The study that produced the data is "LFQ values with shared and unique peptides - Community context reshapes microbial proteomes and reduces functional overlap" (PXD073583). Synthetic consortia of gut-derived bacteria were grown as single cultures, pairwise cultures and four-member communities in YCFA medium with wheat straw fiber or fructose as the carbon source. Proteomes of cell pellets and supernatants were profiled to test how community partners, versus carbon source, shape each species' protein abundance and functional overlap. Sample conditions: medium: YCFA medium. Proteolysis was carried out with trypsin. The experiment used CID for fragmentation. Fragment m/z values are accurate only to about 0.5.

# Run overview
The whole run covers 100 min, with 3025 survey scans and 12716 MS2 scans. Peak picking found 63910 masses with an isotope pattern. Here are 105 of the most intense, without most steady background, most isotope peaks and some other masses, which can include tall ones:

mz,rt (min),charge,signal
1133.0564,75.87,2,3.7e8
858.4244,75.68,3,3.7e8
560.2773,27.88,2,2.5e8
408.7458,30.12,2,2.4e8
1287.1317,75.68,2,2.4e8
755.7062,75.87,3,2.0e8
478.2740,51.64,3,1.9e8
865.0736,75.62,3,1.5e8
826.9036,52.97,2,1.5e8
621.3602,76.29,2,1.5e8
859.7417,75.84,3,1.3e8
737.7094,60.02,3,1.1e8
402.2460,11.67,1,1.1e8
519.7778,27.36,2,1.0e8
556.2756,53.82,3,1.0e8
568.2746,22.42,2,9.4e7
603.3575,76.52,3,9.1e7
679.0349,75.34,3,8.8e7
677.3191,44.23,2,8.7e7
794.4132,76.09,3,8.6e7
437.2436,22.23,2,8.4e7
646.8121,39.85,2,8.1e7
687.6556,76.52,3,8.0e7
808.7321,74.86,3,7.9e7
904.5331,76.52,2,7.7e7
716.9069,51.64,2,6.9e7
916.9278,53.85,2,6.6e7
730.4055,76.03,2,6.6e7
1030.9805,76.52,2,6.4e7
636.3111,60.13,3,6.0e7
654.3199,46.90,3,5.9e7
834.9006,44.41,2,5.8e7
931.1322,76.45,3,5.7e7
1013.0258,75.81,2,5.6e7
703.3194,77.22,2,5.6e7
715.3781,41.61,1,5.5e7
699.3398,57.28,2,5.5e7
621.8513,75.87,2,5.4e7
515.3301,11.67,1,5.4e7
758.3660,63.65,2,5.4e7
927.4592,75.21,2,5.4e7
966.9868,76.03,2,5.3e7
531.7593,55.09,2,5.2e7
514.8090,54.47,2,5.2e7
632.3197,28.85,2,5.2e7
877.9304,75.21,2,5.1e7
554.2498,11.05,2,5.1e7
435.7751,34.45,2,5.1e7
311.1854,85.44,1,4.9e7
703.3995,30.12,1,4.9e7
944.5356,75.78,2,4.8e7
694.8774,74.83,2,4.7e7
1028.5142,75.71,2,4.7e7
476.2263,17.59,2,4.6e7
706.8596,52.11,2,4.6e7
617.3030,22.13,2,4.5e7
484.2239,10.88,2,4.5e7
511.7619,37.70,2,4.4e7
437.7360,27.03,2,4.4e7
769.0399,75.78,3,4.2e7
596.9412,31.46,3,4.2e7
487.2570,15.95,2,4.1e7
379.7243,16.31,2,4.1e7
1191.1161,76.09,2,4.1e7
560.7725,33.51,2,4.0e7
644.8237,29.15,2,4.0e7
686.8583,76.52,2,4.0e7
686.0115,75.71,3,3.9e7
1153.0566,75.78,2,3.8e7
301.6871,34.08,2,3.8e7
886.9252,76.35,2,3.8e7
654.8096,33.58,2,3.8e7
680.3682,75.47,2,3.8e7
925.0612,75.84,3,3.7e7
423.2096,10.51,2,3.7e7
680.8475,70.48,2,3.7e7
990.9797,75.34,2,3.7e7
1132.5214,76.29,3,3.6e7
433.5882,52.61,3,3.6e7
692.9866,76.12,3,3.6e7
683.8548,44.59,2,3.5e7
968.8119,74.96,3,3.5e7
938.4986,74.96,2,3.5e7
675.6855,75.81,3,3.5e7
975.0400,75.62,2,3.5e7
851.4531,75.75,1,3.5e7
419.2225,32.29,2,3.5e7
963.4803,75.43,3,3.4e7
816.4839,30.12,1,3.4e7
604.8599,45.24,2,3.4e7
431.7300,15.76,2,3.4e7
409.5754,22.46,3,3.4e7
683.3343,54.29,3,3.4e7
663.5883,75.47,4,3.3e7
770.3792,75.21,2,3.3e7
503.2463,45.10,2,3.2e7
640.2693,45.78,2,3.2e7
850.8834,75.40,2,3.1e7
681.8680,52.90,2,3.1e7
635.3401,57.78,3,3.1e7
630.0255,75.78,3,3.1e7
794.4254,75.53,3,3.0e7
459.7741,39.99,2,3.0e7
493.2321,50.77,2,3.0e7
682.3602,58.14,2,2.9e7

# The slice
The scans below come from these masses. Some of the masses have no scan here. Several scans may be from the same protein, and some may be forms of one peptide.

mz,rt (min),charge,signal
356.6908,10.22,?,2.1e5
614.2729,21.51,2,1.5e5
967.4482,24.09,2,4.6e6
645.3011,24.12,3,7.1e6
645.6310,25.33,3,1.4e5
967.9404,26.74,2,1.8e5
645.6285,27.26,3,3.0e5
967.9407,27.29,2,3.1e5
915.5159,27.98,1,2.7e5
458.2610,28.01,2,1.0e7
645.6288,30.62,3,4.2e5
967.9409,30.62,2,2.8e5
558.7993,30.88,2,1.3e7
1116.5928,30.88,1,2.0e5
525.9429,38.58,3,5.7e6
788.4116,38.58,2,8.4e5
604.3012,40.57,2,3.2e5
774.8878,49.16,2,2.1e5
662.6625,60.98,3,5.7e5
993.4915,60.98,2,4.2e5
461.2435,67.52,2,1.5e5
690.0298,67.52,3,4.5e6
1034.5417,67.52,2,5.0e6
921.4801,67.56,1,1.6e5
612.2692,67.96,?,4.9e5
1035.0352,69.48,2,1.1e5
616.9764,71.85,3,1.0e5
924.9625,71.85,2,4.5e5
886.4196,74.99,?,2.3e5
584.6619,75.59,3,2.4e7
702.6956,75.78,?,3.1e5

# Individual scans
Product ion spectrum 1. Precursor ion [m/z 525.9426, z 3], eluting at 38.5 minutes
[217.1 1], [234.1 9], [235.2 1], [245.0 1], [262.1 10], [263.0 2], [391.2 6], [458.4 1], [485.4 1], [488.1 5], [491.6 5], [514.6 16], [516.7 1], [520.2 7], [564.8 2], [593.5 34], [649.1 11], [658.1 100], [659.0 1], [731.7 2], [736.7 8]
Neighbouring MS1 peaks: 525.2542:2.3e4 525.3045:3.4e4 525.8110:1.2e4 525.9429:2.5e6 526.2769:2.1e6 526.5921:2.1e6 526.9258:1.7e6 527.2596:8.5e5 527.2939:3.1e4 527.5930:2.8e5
Peak annotations:
  593.5 y12^2+
  391.2 b3
  234.1 a2
  262.1 y2 or b2
  649.1 b13-H2O^2+ or y13-H2O^2+
  658.1 y13^2+ or b13^2+
  520.2 precursor-H2O^3+
ID: NFEGGRPSSIIVGDK - probable

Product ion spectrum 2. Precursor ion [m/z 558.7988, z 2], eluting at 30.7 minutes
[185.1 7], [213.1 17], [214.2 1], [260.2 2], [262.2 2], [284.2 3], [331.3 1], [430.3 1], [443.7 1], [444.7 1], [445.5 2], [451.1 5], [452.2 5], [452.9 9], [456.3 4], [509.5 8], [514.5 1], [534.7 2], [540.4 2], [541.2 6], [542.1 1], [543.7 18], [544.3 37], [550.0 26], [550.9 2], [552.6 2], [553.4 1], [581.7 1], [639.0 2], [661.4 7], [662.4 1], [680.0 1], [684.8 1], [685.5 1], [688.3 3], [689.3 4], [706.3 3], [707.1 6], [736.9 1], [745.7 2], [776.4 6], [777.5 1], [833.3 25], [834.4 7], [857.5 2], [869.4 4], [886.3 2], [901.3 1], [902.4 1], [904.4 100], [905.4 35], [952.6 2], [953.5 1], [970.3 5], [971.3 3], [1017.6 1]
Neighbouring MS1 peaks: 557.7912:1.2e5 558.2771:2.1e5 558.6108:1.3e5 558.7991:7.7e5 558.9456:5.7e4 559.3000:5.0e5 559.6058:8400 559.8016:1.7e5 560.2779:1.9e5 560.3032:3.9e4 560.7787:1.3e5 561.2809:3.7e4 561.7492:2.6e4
Peak annotations:
  661.4 y6
  776.4 y7
  833.3 y8
  904.4 y9
  452.9 y9^2+
  509.5 y10^2+
  213.1 b2
  284.2 b3
  456.3 b5
  857.5 b9
  970.3 b10
  185.1 a2
  550.0 precursor-H2O^2+
  662.4 y6 iso1
  777.5 y7 iso1
  834.4 y8 iso1
  905.4 y9 iso1
  971.3 b10 iso1
ID: VLAGDTDNALK - secure

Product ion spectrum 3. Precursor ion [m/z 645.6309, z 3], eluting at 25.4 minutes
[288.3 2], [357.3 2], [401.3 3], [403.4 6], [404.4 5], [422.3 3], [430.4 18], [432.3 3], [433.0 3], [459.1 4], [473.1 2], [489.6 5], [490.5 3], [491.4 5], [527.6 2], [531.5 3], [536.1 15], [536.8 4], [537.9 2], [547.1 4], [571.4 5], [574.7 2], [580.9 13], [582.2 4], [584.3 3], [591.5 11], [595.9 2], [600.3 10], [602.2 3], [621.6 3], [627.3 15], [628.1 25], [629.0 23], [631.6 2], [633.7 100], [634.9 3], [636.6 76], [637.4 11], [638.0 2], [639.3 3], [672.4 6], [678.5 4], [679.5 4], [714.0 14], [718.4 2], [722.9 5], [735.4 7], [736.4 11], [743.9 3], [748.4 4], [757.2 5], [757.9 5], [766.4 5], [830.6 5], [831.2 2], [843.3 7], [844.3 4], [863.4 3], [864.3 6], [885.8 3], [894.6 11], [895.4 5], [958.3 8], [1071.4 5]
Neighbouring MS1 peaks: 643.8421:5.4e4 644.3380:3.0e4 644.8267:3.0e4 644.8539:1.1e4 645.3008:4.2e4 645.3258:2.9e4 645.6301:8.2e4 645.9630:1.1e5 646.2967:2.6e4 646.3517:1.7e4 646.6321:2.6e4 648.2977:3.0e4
Peak annotations:
  735.4 y7
  863.4 y8
  595.9 y11^2+
  843.3 b8
  958.3 b9
  1071.4 b10
  536.1 b10^2+
  600.3 b11^2+
  894.6 b17^2+
  714.0 b14-H2O^2+
  591.5 y5 or b11-H2O^2+
  844.3 b8 iso1
ID: NNQTGNDVDIQGSTSQQK picked at isotope +1 - favoured; alternatively NNQTGNDVDIQGSTSQQ[Deamidated]K - outside chance; alternatively NNQTGNDVDIQGSTSQ[Deamidated]QK - outside chance

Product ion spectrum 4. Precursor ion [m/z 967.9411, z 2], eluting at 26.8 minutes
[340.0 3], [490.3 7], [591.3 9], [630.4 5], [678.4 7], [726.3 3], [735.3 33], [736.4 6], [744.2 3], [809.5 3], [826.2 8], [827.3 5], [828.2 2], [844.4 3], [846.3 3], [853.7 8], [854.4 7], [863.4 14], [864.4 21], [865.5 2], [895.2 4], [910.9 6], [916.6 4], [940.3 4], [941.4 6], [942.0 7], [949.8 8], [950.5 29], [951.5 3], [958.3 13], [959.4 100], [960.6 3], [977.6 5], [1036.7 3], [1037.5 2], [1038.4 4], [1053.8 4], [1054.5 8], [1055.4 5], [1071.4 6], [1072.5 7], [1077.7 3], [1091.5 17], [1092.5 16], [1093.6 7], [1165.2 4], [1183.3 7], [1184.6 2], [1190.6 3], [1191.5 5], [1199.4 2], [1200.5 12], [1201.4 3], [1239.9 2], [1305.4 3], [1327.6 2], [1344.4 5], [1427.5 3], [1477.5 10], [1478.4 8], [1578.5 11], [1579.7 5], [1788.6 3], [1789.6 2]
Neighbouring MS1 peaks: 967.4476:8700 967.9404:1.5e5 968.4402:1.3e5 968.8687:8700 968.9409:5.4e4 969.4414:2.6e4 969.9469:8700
Peak annotations:
  490.3 y4
  591.3 y5
  678.4 y6
  735.3 y7
  864.4 y8
  977.6 y9
  1092.5 y10
  1191.5 y11
  1477.5 y14
  1578.5 y15
  853.7 y16^2+
  910.9 y17^2+
  744.2 b7
  958.3 b9
  1071.4 b10
  1200.5 b11
  846.3 y8-H2O
  340.0 b3-NH3
  726.3 b7-H2O
  826.2 b8-NH3
  940.3 b9-H2O
  941.4 b9-NH3
  1054.5 b10-NH3
  1327.6 b13-NH3
  1427.5 b14-H2O
  959.4 precursor-H2O^2+
  736.4 y7 iso1
  827.3 b8-NH3 iso1
  865.5 y8 iso1
  1055.4 b10-NH3 iso1
  1093.6 y10 iso1
  1201.4 b11 iso1
  1478.4 y14 iso1
  1579.7 y15 iso1
ID: NNQTGNDVDIQ[Deamidated]GSTSQQK - uncertain; alternatively NNQTGN[Deamidated]DVDIQGSTSQQK - outside chance
Positional isomers that this scan does not fully resolve.

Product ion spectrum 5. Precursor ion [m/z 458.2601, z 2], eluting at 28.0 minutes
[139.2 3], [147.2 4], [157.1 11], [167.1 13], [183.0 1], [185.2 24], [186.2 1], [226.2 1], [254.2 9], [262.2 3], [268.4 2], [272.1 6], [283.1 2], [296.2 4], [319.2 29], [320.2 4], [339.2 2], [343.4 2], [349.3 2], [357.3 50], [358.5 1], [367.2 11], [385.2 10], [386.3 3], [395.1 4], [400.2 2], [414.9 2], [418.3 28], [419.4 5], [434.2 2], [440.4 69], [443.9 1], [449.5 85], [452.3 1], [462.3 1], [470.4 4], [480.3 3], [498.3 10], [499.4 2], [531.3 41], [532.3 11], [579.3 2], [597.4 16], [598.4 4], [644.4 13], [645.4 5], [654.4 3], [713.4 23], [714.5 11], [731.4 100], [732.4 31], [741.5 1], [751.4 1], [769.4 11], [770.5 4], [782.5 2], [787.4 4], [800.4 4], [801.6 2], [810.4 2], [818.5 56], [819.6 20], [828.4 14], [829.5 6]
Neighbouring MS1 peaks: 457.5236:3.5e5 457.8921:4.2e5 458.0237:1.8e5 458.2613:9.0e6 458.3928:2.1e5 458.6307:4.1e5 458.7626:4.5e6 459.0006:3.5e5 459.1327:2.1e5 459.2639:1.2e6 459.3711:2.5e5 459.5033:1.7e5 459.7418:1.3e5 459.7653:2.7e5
Peak annotations:
  147.2 y1
  262.2 y2
  319.2 y3
  418.3 y4
  531.3 y5
  644.4 y6
  731.4 y7
  818.5 y8
  185.2 b2
  272.1 b3
  385.2 b4
  498.3 b5
  597.4 b6
  654.4 b7
  769.4 b8
  713.4 y7-H2O
  800.4 y8-H2O
  167.1 b2-H2O
  254.2 b3-H2O
  367.2 b4-H2O
  480.3 b5-H2O
  579.3 b6-H2O
  751.4 b8-H2O
  157.1 a2
  470.4 a5
  449.5 precursor-H2O^2+
  386.3 b4 iso1
  419.4 y4 iso1
  499.4 b5 iso1
  532.3 y5 iso1
  598.4 b6 iso1
  645.4 y6 iso1
  714.5 y7-H2O iso1
  732.4 y7 iso1
  770.5 b8 iso1
  801.6 y8-H2O iso1
  819.6 y8 iso1
ID: PSSIIVGDK - secure

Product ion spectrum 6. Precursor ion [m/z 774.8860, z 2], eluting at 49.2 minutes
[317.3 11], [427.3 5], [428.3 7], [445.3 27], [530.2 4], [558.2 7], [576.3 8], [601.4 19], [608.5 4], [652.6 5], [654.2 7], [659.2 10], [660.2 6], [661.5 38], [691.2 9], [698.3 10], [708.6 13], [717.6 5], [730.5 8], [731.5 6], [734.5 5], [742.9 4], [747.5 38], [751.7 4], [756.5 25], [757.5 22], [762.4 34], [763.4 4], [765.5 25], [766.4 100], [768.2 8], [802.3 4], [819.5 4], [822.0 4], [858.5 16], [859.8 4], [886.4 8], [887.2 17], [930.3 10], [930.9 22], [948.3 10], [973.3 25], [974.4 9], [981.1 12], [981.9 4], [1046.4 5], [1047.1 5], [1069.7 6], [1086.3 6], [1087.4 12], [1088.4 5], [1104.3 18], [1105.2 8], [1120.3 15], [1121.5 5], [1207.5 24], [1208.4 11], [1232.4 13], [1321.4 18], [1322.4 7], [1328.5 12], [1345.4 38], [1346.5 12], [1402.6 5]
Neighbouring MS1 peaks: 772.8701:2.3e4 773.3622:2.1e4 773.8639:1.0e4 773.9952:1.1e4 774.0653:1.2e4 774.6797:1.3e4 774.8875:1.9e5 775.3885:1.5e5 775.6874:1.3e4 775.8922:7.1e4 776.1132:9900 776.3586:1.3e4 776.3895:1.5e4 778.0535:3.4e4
Peak annotations:
  317.3 y3
  445.3 y4
  601.4 y6
  858.5 y8
  973.3 y9
  1120.3 y10
  1207.5 y11
  1321.4 y12
  661.5 y12^2+
  717.6 y13^2+
  576.3 b5
  691.2 b6
  948.3 b8
  1104.3 b10
  1232.4 b11
  1345.4 b12
  1402.6 b13
  558.2 b5-H2O
  802.3 b7-NH3
  930.3 b8-H2O
  1086.3 b10-H2O
  1087.4 b10-NH3
  1328.5 b12-NH3
  765.5 precursor-H2O^2+
  974.4 y9 iso1
  1088.4 b10-NH3 iso1
  1105.2 b10 iso1
  1121.5 y10 iso1
  1208.4 y11 iso1
  1322.4 y12 iso1
  1346.5 b12 iso1
ID: NLNSFDQEGVQLGK - secure

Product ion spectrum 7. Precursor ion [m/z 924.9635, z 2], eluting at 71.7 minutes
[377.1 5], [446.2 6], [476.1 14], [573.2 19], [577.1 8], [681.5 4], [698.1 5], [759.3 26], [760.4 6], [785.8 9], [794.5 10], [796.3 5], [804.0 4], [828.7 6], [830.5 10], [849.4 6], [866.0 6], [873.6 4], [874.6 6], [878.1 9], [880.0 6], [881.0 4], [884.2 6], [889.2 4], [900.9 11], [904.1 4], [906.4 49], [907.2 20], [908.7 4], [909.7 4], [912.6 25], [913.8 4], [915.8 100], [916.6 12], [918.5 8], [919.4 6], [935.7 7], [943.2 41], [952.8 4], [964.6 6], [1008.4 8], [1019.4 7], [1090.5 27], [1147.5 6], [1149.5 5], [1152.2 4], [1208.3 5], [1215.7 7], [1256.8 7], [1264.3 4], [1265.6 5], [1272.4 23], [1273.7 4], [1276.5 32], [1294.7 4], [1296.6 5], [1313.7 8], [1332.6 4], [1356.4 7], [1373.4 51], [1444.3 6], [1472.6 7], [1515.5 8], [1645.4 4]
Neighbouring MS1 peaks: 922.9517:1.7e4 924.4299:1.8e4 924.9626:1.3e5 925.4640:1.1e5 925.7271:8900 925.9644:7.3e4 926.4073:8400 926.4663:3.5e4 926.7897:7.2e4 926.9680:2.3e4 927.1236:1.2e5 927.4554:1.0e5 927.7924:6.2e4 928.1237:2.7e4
Peak annotations:
  573.2 y6
  759.3 y8
  906.4 y9
  1019.4 y10
  1272.4 y13
  1373.4 y14
  1472.6 y15
  377.1 b3
  577.1 b5
  830.5 b8
  943.2 b9
  1090.5 b10
  1147.5 b11
  1276.5 b12
  889.2 y9-NH3
  476.1 y5 or b4
  915.8 precursor-H2O^2+
  760.4 y8 iso1
  907.2 y9 iso1
ID: VNYVTGPVIFGEPGTNGQ - secure

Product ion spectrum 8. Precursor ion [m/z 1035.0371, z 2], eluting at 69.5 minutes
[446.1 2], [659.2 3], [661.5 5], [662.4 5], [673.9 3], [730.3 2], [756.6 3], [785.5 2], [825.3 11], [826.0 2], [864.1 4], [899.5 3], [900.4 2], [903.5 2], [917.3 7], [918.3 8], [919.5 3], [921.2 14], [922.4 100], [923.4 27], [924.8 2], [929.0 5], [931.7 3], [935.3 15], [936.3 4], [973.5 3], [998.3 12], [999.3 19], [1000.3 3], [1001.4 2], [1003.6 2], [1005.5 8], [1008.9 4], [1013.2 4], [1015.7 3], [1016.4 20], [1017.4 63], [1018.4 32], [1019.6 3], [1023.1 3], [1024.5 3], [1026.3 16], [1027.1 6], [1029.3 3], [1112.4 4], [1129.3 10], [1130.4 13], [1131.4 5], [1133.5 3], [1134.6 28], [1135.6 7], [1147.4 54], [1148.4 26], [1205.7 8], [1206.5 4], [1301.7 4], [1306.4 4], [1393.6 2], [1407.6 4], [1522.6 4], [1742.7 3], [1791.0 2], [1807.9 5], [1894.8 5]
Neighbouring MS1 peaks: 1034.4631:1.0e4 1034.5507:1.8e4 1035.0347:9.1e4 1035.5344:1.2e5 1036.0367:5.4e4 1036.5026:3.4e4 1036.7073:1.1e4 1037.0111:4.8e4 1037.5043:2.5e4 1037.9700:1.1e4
Peak annotations:
  446.1 y4
  825.3 y7
  922.4 y8
  1134.6 y10
  1205.7 y11
  1393.6 y13
  1522.6 y14
  1742.7 y16
  935.3 b9
  1147.4 b11
  1407.6 b13
  1807.9 b17
  1894.8 b18
  659.2 b6-NH3
  917.3 b9-H2O
  918.3 b9-NH3
  1016.4 b10-H2O
  1017.4 b10-NH3
  1129.3 b11-H2O
  1130.4 b11-NH3
  1026.3 precursor-H2O^2+
  919.5 b9-NH3 iso1
  923.4 y8 iso1
  936.3 b9 iso1
  1018.4 b10-NH3 iso1
  1131.4 b11-NH3 iso1
  1135.6 y10 iso1
  1148.4 b11 iso1
  1206.5 y11 iso1
ID: NVLGYESTAVLPYSQ[Deamidated]ALSR - probable

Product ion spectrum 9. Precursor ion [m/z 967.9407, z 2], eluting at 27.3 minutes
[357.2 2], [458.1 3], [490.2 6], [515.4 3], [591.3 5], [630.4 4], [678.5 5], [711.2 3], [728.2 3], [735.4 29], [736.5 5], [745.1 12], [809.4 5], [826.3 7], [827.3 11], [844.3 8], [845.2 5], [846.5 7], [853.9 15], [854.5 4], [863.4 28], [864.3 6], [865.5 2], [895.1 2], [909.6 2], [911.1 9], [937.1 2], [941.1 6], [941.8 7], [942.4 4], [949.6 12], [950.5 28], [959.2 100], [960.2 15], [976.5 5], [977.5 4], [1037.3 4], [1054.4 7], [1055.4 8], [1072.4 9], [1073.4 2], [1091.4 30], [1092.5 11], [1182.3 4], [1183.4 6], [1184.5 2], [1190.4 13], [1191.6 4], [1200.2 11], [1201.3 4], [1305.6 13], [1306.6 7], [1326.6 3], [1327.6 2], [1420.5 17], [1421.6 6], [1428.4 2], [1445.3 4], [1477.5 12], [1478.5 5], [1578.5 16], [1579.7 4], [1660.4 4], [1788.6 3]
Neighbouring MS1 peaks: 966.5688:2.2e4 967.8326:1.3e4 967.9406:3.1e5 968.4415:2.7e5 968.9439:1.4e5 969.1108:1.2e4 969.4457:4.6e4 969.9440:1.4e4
Peak annotations:
  490.2 y4
  591.3 y5
  735.4 y7
  863.4 y8
  976.5 y9
  1091.4 y10
  1190.4 y11
  1305.6 y12
  1420.5 y13
  1477.5 y14
  1578.5 y15
  853.9 y16^2+
  911.1 y17^2+
  458.1 b4
  745.1 b7
  844.3 b8
  1072.4 b10
  1200.2 b11
  1445.3 b14
  1660.4 b16
  1788.6 b17
  728.2 b7-NH3
  826.3 b8-H2O
  827.3 b8-NH3
  941.1 b9-H2O
  1054.4 b10-H2O
  1055.4 b10-NH3
  1182.3 b11-H2O
  1183.4 b11-NH3
  1326.6 b13-H2O
  1428.4 b14-NH3
  736.5 y7 iso1
  864.3 y8 iso1
  977.5 y9 iso1
  1092.5 y10 iso1
  1184.5 b11-NH3 iso1
  1201.3 b11 iso1
  1306.6 y12 iso1
  1421.6 y13 iso1
  1478.5 y14 iso1
  1579.7 y15 iso1
ID: NNQTGN[Deamidated]DVDIQGSTSQQK - secure

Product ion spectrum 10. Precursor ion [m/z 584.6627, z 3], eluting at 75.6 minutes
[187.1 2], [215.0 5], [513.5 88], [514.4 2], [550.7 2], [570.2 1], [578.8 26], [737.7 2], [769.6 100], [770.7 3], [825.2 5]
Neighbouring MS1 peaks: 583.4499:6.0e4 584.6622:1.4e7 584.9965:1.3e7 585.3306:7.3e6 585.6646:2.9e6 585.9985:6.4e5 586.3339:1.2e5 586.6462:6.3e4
Peak annotations:
  769.6 y14^2+
  513.5 y14^3+
  215.0 b2
  578.8 precursor-H2O^3+
ID: LTPEVLGALLAHFENK - uncertain

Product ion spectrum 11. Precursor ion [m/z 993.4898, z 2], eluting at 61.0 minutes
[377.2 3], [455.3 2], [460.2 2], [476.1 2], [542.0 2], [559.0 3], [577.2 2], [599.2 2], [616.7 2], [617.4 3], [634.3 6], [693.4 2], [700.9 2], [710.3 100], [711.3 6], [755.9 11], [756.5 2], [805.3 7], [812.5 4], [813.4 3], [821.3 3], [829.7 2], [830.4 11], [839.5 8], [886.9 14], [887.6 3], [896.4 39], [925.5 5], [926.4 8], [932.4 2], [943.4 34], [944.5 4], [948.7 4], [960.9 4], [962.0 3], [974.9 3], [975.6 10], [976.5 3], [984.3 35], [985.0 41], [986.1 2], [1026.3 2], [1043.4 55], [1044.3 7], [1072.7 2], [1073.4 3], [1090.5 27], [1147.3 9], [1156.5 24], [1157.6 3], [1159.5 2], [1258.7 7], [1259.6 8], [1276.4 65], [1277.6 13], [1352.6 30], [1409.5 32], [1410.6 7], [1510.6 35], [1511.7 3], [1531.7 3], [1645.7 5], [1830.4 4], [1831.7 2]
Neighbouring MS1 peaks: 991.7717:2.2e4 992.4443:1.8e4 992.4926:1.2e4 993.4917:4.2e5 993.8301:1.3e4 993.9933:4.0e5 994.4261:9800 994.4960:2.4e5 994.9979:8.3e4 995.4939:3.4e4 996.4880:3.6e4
Against scan 7, this peptide measures about 137.05 Da heavier. Recurring here: scan 7's b3, b5, b8, b9, b10, b11 and b12. Shifted by that mass: that scan's y6 to 710.3 (y7 here), y8 to 896.4 (y9 here), y9 to 1043.4 (y10 here), y10 to 1156.5 (y11 here), y13 to 1409.5 (y14 here).
Peak annotations:
  455.3 y4
  710.3 y7
  839.5 y8
  896.4 y9
  1043.4 y10
  1156.5 y11
  1352.6 y13
  1409.5 y14
  1510.6 y15
  755.9 y15^2+
  805.3 y16^2+
  886.9 y17^2+
  377.2 b3
  476.1 b4
  577.2 b5
  634.3 b6
  830.4 b8
  943.4 b9
  1090.5 b10
  1147.3 b11
  1276.4 b12
  1531.7 b15
  1645.7 b16
  821.3 y8-H2O
  1026.3 y10-NH3
  559.0 b5-H2O
  812.5 b8-H2O
  925.5 b9-H2O
  926.4 b9-NH3
  1072.7 b10-H2O
  1073.4 b10-NH3
  1258.7 b12-H2O
  1259.6 b12-NH3
  984.3 precursor-H2O^2+
  711.3 y7 iso1
  944.5 b9 iso1
  1044.3 y10 iso1
  1157.6 y11 iso1
  1277.6 b12 iso1
  1410.6 y14 iso1
  1511.7 y15 iso1
ID: VNYVTGPVIFGEPGTNGQH - secure

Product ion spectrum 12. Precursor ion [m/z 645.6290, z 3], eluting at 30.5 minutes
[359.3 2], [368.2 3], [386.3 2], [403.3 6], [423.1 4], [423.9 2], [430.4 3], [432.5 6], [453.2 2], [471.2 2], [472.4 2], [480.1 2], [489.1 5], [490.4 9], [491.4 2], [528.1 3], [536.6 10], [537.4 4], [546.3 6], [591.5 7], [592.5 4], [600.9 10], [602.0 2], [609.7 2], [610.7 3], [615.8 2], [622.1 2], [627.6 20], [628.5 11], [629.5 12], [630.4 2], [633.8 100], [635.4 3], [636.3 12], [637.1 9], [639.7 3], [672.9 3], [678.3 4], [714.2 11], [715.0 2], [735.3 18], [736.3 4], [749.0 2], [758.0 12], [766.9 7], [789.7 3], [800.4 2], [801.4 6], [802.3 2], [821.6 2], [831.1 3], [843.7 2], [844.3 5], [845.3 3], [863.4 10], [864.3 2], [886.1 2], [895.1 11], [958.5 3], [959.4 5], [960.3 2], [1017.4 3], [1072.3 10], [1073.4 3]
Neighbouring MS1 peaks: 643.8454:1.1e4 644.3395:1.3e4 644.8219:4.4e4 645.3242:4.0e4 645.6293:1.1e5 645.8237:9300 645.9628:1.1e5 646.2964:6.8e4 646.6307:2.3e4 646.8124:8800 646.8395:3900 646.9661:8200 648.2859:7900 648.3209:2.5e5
Peak annotations:
  403.3 y3
  490.4 y4
  678.3 y6
  735.3 y7
  863.4 y8
  546.3 y10^2+
  844.3 b8
  959.4 b9
  1072.3 b10
  536.6 b10^2+
  600.9 b11^2+
  629.5 b12^2+
  672.9 b13^2+
  766.9 b15^2+
  895.1 b17^2+
  714.2 b14-H2O^2+
  758.0 b15-H2O^2+
  491.4 y4 iso1
  736.3 y7 iso1
  864.3 y8 iso1
  960.3 b9 iso1
  1073.4 b10 iso1
ID: N[Deamidated]NQTGNDVDIQGSTSQQK - uncertain; alternatively NNQTGN[Deamidated]DVDIQGSTSQQK - outside chance; alternatively NN[Deamidated]QTGNDVDIQGSTSQQK - outside chance; alternatively NNQ[Deamidated]TGNDVDIQGSTSQQK - outside chance
Positional isomers that this scan does not fully resolve.

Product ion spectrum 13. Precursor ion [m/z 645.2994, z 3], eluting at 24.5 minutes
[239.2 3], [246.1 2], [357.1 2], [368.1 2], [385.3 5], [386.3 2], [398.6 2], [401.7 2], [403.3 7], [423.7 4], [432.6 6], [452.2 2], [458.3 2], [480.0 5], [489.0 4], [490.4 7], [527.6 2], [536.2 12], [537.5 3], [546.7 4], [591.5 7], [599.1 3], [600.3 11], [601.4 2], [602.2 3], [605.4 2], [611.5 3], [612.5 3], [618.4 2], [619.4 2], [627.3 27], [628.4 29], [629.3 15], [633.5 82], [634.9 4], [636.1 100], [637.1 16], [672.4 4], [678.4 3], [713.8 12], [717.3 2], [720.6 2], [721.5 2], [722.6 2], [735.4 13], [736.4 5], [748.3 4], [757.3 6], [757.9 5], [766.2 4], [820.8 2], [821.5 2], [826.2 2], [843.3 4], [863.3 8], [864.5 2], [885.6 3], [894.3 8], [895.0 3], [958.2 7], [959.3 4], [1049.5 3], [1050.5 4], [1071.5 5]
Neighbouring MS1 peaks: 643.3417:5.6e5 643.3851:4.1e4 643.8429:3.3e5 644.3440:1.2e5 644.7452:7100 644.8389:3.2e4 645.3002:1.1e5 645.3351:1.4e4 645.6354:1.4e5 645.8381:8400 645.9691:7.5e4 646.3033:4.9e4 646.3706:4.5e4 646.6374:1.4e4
Relative to scan 9, this peptide measures about 0.99 Da lighter. The peaks in common include that scan's b4, y4 and y7.
Peak annotations:
  403.3 y3
  490.4 y4
  678.4 y6
  735.4 y7
  489.0 y9^2+
  357.1 b3
  458.3 b4
  1071.5 b10
  536.2 b10^2+
  600.3 b11^2+
  672.4 b13^2+
  385.3 y3-H2O
  713.8 b14-H2O^2+
  736.4 y7 iso1
ID: NNQTGNDVDIQGSTSQQK - secure

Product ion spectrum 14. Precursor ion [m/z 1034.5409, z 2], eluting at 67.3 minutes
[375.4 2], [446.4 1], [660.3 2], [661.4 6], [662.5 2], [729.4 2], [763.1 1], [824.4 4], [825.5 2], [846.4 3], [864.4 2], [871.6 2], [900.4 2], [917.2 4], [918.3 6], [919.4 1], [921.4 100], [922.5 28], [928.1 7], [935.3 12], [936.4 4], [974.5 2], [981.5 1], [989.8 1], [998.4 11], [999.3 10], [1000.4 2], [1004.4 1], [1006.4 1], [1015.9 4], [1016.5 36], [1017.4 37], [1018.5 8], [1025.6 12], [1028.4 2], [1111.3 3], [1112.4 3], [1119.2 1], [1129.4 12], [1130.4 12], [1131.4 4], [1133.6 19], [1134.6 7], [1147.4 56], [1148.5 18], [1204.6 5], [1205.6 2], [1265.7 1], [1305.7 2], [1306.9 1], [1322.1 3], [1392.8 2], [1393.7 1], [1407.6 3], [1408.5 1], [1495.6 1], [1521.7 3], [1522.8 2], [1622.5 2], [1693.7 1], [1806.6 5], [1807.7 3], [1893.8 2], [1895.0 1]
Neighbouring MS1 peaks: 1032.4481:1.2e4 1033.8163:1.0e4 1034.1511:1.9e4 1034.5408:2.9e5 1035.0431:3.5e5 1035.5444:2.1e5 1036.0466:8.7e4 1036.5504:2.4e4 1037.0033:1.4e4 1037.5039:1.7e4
Against scan 8, the neutral mass is about 0.99 Da lighter. The peaks in common include scan 8's b9, b11 and b13.
Peak annotations:
  375.4 y3
  661.4 y6
  824.4 y7
  921.4 y8
  1133.6 y10
  1204.6 y11
  1305.7 y12
  1392.8 y13
  1521.7 y14
  928.1 y17^2+
  864.4 b8
  935.3 b9
  1147.4 b11
  1407.6 b13
  1893.8 b18
  846.4 b8-H2O
  917.2 b9-H2O
  918.3 b9-NH3
  1017.4 b10-NH3
  1129.4 b11-H2O
  1130.4 b11-NH3
  1016.5 b10-H2O or y9-H2O
  1025.6 precursor-H2O^2+
  662.5 y6 iso1
  825.5 y7 iso1
  919.4 b9-NH3 iso1
  922.5 y8 iso1
  936.4 b9 iso1
  1018.5 b10-NH3 iso1
  1131.4 b11-NH3 iso1
  1134.6 y10 iso1
  1148.5 b11 iso1
  1205.6 y11 iso1
  1393.7 y13 iso1
  1408.5 b13 iso1
  1522.8 y14 iso1
  1895.0 b18 iso1
ID: NVLGYESTAVLPYSQALSR - secure

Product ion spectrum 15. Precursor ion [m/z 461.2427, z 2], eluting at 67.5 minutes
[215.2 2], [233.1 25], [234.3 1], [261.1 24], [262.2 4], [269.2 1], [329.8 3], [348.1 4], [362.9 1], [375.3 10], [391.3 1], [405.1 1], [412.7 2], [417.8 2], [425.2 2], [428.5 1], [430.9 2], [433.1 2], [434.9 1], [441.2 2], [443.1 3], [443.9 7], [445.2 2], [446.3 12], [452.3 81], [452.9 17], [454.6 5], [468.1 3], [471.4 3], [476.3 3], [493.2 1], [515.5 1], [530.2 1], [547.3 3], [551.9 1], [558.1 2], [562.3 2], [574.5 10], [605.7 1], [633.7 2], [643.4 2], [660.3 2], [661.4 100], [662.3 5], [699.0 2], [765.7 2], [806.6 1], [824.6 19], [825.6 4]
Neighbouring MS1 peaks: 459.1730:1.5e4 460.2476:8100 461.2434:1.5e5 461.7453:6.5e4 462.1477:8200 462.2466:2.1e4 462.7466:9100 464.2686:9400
Compared with scan 14, this peptide measures about 1146.60 Da lighter. The two peak together, so the shorter may have broken off the longer in the ion source. Recurring here: scan 14's y3, y6 and y7. Moved by the same mass: that scan's b13 to 261.1 (b2 here).
Peak annotations:
  262.2 y2
  375.3 y3
  446.3 y4
  574.5 y5
  661.4 y6
  824.6 y7
  261.1 b2
  348.1 b3
  476.3 b4
  547.3 b5
  233.1 a2
  452.3 precursor-H2O^2+
  662.3 y6 iso1
  825.6 y7 iso1
ID: PYSQALSR - secure

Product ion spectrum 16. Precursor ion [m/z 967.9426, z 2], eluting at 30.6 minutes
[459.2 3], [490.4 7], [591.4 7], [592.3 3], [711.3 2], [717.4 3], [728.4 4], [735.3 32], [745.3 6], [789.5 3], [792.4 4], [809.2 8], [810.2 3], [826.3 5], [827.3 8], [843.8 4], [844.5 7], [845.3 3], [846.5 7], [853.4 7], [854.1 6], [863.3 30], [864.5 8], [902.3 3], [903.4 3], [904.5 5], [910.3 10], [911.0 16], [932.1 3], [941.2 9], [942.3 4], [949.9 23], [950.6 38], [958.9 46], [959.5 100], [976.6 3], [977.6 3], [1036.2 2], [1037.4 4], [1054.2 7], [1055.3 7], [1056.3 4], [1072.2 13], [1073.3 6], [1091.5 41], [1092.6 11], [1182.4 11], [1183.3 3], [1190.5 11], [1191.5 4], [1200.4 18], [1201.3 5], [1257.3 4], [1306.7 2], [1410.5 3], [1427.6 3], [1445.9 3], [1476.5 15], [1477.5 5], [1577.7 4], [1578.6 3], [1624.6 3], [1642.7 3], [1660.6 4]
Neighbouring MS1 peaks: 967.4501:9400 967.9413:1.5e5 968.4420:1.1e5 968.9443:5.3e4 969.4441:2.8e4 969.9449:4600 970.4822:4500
Same precursor as scan 9, but 3 min later. A modification may sit on another residue here, which would move the fragments between the two sites. The peaks in common include that scan's y4, y5, y7, y8, y9, y10, y11 and y16^2+.
Peak annotations:
  490.4 y4
  591.4 y5
  735.3 y7
  863.3 y8
  976.6 y9
  1091.5 y10
  1190.5 y11
  1476.5 y14
  1577.7 y15
  789.5 y15^2+
  853.4 y16^2+
  910.3 y17^2+
  459.2 b4
  745.3 b7
  1072.2 b10
  1200.4 b11
  1257.3 b12
  1660.6 b16
  728.4 b7-NH3
  826.3 b8-H2O
  827.3 b8-NH3
  941.2 b9-H2O
  1054.2 b10-H2O
  1055.3 b10-NH3
  1182.4 b11-H2O
  1427.6 b14-H2O
  1642.7 b16-H2O
  958.9 precursor-H2O^2+
  592.3 y5 iso1
  864.5 y8 iso1
  1056.3 b10-NH3 iso1
  1092.6 y10 iso1
  1191.5 y11 iso1
  1201.3 b11 iso1
  1477.5 y14 iso1
  1578.6 y15 iso1
ID: N[Deamidated]NQTGNDVDIQGSTSQQK - favoured; alternatively NN[Deamidated]QTGNDVDIQGSTSQQK - outside chance
Positional isomers that this scan does not fully resolve.

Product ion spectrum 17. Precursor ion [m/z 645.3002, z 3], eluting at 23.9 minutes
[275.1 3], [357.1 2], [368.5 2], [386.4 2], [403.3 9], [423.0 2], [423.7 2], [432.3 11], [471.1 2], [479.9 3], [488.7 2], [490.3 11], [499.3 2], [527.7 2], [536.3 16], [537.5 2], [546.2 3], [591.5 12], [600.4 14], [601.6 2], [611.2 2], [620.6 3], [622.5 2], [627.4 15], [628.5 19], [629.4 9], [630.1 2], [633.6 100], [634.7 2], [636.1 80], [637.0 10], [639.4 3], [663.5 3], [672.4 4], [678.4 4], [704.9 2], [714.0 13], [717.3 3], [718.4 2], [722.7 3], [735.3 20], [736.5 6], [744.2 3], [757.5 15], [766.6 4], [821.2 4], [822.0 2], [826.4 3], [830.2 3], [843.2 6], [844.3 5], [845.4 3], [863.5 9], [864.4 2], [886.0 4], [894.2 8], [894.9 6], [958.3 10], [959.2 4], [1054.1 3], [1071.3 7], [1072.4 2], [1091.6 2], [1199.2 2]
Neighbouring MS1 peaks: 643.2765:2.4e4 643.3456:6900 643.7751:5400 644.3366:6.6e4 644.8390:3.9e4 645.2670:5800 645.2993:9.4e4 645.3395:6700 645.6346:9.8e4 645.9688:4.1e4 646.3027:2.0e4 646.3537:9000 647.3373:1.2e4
Same precursor as scan 13. The peaks in common include scan 13's b10^2+, b11^2+, b13^2+, y3, y4, y6, y7 and y9^2+.
Peak annotations:
  275.1 y2
  403.3 y3
  490.3 y4
  678.4 y6
  735.3 y7
  863.5 y8
  432.3 y8^2+
  488.7 y9^2+
  1091.6 y10
  546.2 y10^2+
  357.1 b3
  744.2 b7
  958.3 b9
  536.3 b10^2+
  600.4 b11^2+
  672.4 b13^2+
  766.6 b15^2+
  611.2 b6-H2O
  826.4 b8-NH3
  714.0 b14-H2O^2+
  757.5 b15-H2O^2+
  591.5 y5 or b11-H2O^2+
  736.5 y7 iso1
  864.4 y8 iso1
  959.2 b9 iso1
ID: NNQTGNDVDIQGSTSQQK - secure

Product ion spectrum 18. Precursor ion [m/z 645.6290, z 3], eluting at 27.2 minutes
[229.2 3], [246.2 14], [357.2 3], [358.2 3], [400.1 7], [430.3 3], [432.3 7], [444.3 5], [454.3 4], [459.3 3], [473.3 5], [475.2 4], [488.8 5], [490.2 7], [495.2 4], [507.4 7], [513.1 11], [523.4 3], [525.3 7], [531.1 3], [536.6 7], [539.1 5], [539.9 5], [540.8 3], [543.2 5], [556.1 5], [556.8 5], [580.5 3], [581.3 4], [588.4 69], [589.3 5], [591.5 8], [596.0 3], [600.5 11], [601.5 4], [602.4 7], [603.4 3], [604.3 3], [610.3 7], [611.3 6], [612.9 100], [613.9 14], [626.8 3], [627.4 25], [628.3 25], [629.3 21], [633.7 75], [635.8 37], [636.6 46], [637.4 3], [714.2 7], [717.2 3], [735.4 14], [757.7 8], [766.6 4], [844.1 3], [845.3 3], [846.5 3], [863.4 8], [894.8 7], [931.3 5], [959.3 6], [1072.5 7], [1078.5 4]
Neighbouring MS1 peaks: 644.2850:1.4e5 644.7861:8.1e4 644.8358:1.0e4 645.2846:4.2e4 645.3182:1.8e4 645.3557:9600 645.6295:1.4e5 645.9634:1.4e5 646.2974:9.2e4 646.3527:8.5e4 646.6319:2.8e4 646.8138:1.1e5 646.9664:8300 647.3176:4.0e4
Peak annotations:
  490.2 y4
  735.4 y7
  863.4 y8
  488.8 y9^2+
  596.0 y11^2+
  459.3 b4
  959.3 b9
  1072.5 b10
  600.5 b11^2+
ID: NN[Deamidated]QTGNDVDIQGSTSQQK - outside chance; alternatively NNQ[Deamidated]TGNDVDIQGSTSQQK - outside chance; alternatively N[Deamidated]NQTGNDVDIQGSTSQQK - outside chance; alternatively NNQTGN[Deamidated]DVDIQGSTSQQK - outside chance
Positional isomers that this scan does not fully resolve.

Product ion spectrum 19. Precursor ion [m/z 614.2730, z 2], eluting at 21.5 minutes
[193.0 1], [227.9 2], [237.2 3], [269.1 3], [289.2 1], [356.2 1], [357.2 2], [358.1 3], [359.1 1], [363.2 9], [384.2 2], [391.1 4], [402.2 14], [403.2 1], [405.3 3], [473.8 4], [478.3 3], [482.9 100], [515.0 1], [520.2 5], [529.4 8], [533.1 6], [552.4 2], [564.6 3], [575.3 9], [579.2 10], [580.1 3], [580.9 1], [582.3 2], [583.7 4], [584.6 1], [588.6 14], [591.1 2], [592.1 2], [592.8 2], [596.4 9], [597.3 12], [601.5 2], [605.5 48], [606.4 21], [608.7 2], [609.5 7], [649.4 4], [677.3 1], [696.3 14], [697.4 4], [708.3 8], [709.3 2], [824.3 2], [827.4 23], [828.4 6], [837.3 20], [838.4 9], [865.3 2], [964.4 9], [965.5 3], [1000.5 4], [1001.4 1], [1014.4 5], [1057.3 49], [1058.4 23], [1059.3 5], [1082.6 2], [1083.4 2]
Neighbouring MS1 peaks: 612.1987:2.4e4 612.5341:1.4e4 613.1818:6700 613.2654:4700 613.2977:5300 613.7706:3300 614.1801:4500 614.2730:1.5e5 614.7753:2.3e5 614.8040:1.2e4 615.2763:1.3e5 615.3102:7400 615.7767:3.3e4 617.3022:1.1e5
Peak annotations:
  363.2 y3
  478.3 y4
  579.2 y5
  708.3 y6
  837.3 y7
  1000.5 y8
  1057.3 y9
  391.1 b4
  520.2 b5
  649.4 b6
  605.5 precursor-H2O^2+
  580.1 y5 iso1
  709.3 y6 iso1
  838.4 y7 iso1
  1001.4 y8 iso1
  1058.4 y9 iso1
ID: AVGYEETDSEK - secure

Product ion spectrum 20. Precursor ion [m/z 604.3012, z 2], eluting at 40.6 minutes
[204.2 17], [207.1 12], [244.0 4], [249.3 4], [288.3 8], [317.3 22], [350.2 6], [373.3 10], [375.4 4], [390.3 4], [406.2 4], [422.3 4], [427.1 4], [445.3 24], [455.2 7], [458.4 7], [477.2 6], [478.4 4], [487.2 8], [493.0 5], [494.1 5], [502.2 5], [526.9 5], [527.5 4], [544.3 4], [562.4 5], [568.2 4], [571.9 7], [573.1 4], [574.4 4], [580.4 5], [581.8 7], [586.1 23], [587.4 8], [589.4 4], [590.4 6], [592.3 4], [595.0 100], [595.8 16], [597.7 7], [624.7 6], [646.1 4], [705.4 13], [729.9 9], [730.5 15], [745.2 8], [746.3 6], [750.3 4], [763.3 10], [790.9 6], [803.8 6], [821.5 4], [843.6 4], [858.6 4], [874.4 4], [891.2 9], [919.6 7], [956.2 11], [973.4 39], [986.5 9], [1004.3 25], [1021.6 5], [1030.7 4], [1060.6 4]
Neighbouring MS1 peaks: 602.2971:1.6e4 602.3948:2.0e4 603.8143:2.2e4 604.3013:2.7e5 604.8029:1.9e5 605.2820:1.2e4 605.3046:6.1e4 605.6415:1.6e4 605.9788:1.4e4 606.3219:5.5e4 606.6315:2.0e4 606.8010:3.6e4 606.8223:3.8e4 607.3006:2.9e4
Against scan 6, the neutral mass is about 341.17 Da lighter. Shared peaks include scan 6's y3, y4, y8 and y9. Shifted by that mass: that scan's b6 to 350.2 (b3 here), b10 to 763.3 (b7 here), b11 to 891.2 (b8 here), b12 to 1004.3 (b9 here).
Peak annotations:
  204.2 y2
  317.3 y3
  445.3 y4
  544.3 y5
  730.5 y7
  858.6 y8
  973.4 y9
  487.2 y9^2+
  350.2 b3
  763.3 b7
  891.2 b8
  1004.3 b9
  590.4 b5-NH3
  745.2 b7-H2O
  874.4 b8-NH3
  986.5 b9-H2O
  207.1 a2
  595.0 precursor-H2O^2+
ID: SFDQEGVQLGK - secure

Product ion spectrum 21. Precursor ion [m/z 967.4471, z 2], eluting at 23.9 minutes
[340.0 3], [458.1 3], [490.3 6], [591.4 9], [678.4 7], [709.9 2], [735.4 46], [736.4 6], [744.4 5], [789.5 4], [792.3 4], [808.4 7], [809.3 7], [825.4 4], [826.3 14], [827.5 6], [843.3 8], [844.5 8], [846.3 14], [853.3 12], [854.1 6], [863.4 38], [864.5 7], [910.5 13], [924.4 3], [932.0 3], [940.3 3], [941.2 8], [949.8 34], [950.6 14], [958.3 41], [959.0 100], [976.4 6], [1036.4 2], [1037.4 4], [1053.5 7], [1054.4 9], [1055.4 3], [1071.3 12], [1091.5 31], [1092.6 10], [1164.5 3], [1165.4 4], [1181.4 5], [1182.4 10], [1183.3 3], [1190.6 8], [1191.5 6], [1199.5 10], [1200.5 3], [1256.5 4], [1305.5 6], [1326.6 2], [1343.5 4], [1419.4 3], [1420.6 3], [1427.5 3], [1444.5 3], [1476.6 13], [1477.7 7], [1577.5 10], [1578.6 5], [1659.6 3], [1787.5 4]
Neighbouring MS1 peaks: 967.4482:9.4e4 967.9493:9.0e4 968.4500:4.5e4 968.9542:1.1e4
Same neutral mass as scan 17, in a different charge state and at about the same time. Recurring here: that scan's b7, y4, y6, y7, y8 and y10.
Peak annotations:
  490.3 y4
  591.4 y5
  678.4 y6
  735.4 y7
  863.4 y8
  976.4 y9
  1091.5 y10
  1190.6 y11
  1305.5 y12
  1476.6 y14
  1577.5 y15
  789.5 y15^2+
  853.3 y16^2+
  910.5 y17^2+
  458.1 b4
  744.4 b7
  843.3 b8
  1071.3 b10
  1199.5 b11
  1256.5 b12
  1343.5 b13
  1444.5 b14
  1659.6 b16
  846.3 y8-NH3
  340.0 b3-NH3
  825.4 b8-H2O
  826.3 b8-NH3
  940.3 b9-H2O
  941.2 b9-NH3
  1053.5 b10-H2O
  1054.4 b10-NH3
  1181.4 b11-H2O
  1182.4 b11-NH3
  1326.6 b13-NH3
  1427.5 b14-NH3
  736.4 y7 iso1
  827.5 b8-NH3 iso1
  864.5 y8 iso1
  1055.4 b10-NH3 iso1
  1092.6 y10 iso1
  1183.3 b11-NH3 iso1
  1191.5 y11 iso1
  1200.5 b11 iso1
  1477.7 y14 iso1
  1578.6 y15 iso1
ID: NNQTGNDVDIQGSTSQQK - secure

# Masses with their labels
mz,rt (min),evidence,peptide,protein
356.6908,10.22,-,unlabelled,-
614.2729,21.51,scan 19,AVGYEETDSEK,miaB
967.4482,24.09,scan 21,NNQTGNDVDIQGSTSQQK,pgi
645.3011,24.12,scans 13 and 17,NNQTGNDVDIQGSTSQQK,pgi
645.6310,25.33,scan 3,NNQTGNDVDIQGSTSQQK picked at isotope +1 (modification uncertain),pgi
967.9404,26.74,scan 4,NNQTGNDVDIQ[Deamidated]GSTSQQK (uncertain),"pgi, if the peptide is right"
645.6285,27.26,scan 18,NN[Deamidated]QTGNDVDIQGSTSQQK (site uncertain),pgi
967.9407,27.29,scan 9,NNQTGN[Deamidated]DVDIQGSTSQQK,pgi
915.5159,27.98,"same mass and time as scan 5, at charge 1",PSSIIVGDK,pgi
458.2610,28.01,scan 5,PSSIIVGDK,pgi
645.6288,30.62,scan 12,N[Deamidated]NQTGNDVDIQGSTSQQK (site uncertain),pgi
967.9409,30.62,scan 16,N[Deamidated]NQTGNDVDIQGSTSQQK (site uncertain),pgi
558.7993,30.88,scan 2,VLAGDTDNALK,pgi
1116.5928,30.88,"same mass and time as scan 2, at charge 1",VLAGDTDNALK,pgi
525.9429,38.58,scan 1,NFEGGRPSSIIVGDK,pgi
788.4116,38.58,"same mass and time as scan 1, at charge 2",NFEGGRPSSIIVGDK,pgi
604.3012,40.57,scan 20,SFDQEGVQLGK,pgi
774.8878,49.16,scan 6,NLNSFDQEGVQLGK,pgi
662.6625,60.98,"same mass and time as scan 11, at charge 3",VNYVTGPVIFGEPGTNGQH,pgi
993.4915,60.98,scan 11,VNYVTGPVIFGEPGTNGQH,pgi
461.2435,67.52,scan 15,PYSQALSR,pgi
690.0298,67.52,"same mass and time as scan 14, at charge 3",NVLGYESTAVLPYSQALSR,pgi
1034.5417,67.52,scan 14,NVLGYESTAVLPYSQALSR,pgi
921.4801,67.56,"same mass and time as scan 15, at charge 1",PYSQALSR,pgi
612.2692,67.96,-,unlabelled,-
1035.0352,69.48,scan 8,NVLGYESTAVLPYSQ[Deamidated]ALSR,pgi
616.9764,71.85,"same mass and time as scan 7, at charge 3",VNYVTGPVIFGEPGTNGQ,pgi
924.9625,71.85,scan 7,VNYVTGPVIFGEPGTNGQ,pgi
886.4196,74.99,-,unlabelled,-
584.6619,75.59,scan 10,LTPEVLGALLAHFENK (uncertain),"pgi, if the peptide is right"
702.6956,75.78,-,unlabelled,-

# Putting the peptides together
- Scans 1, 2, 3, 5, 6, 7, 8, 9, 11, 12, 13, 14, 15, 16, 17, 18, 20 and 21: 10 peptides of Glucose-6-phosphate isomerase (pgi, A0A1M5WR47, Butyrivibrio fibrisolvens). These scans cover residues 328-346, 370-388, 410-427, 451-465, 490-503 and 509-519 of its 527 residues. Scans 4 and 10 may belong here too.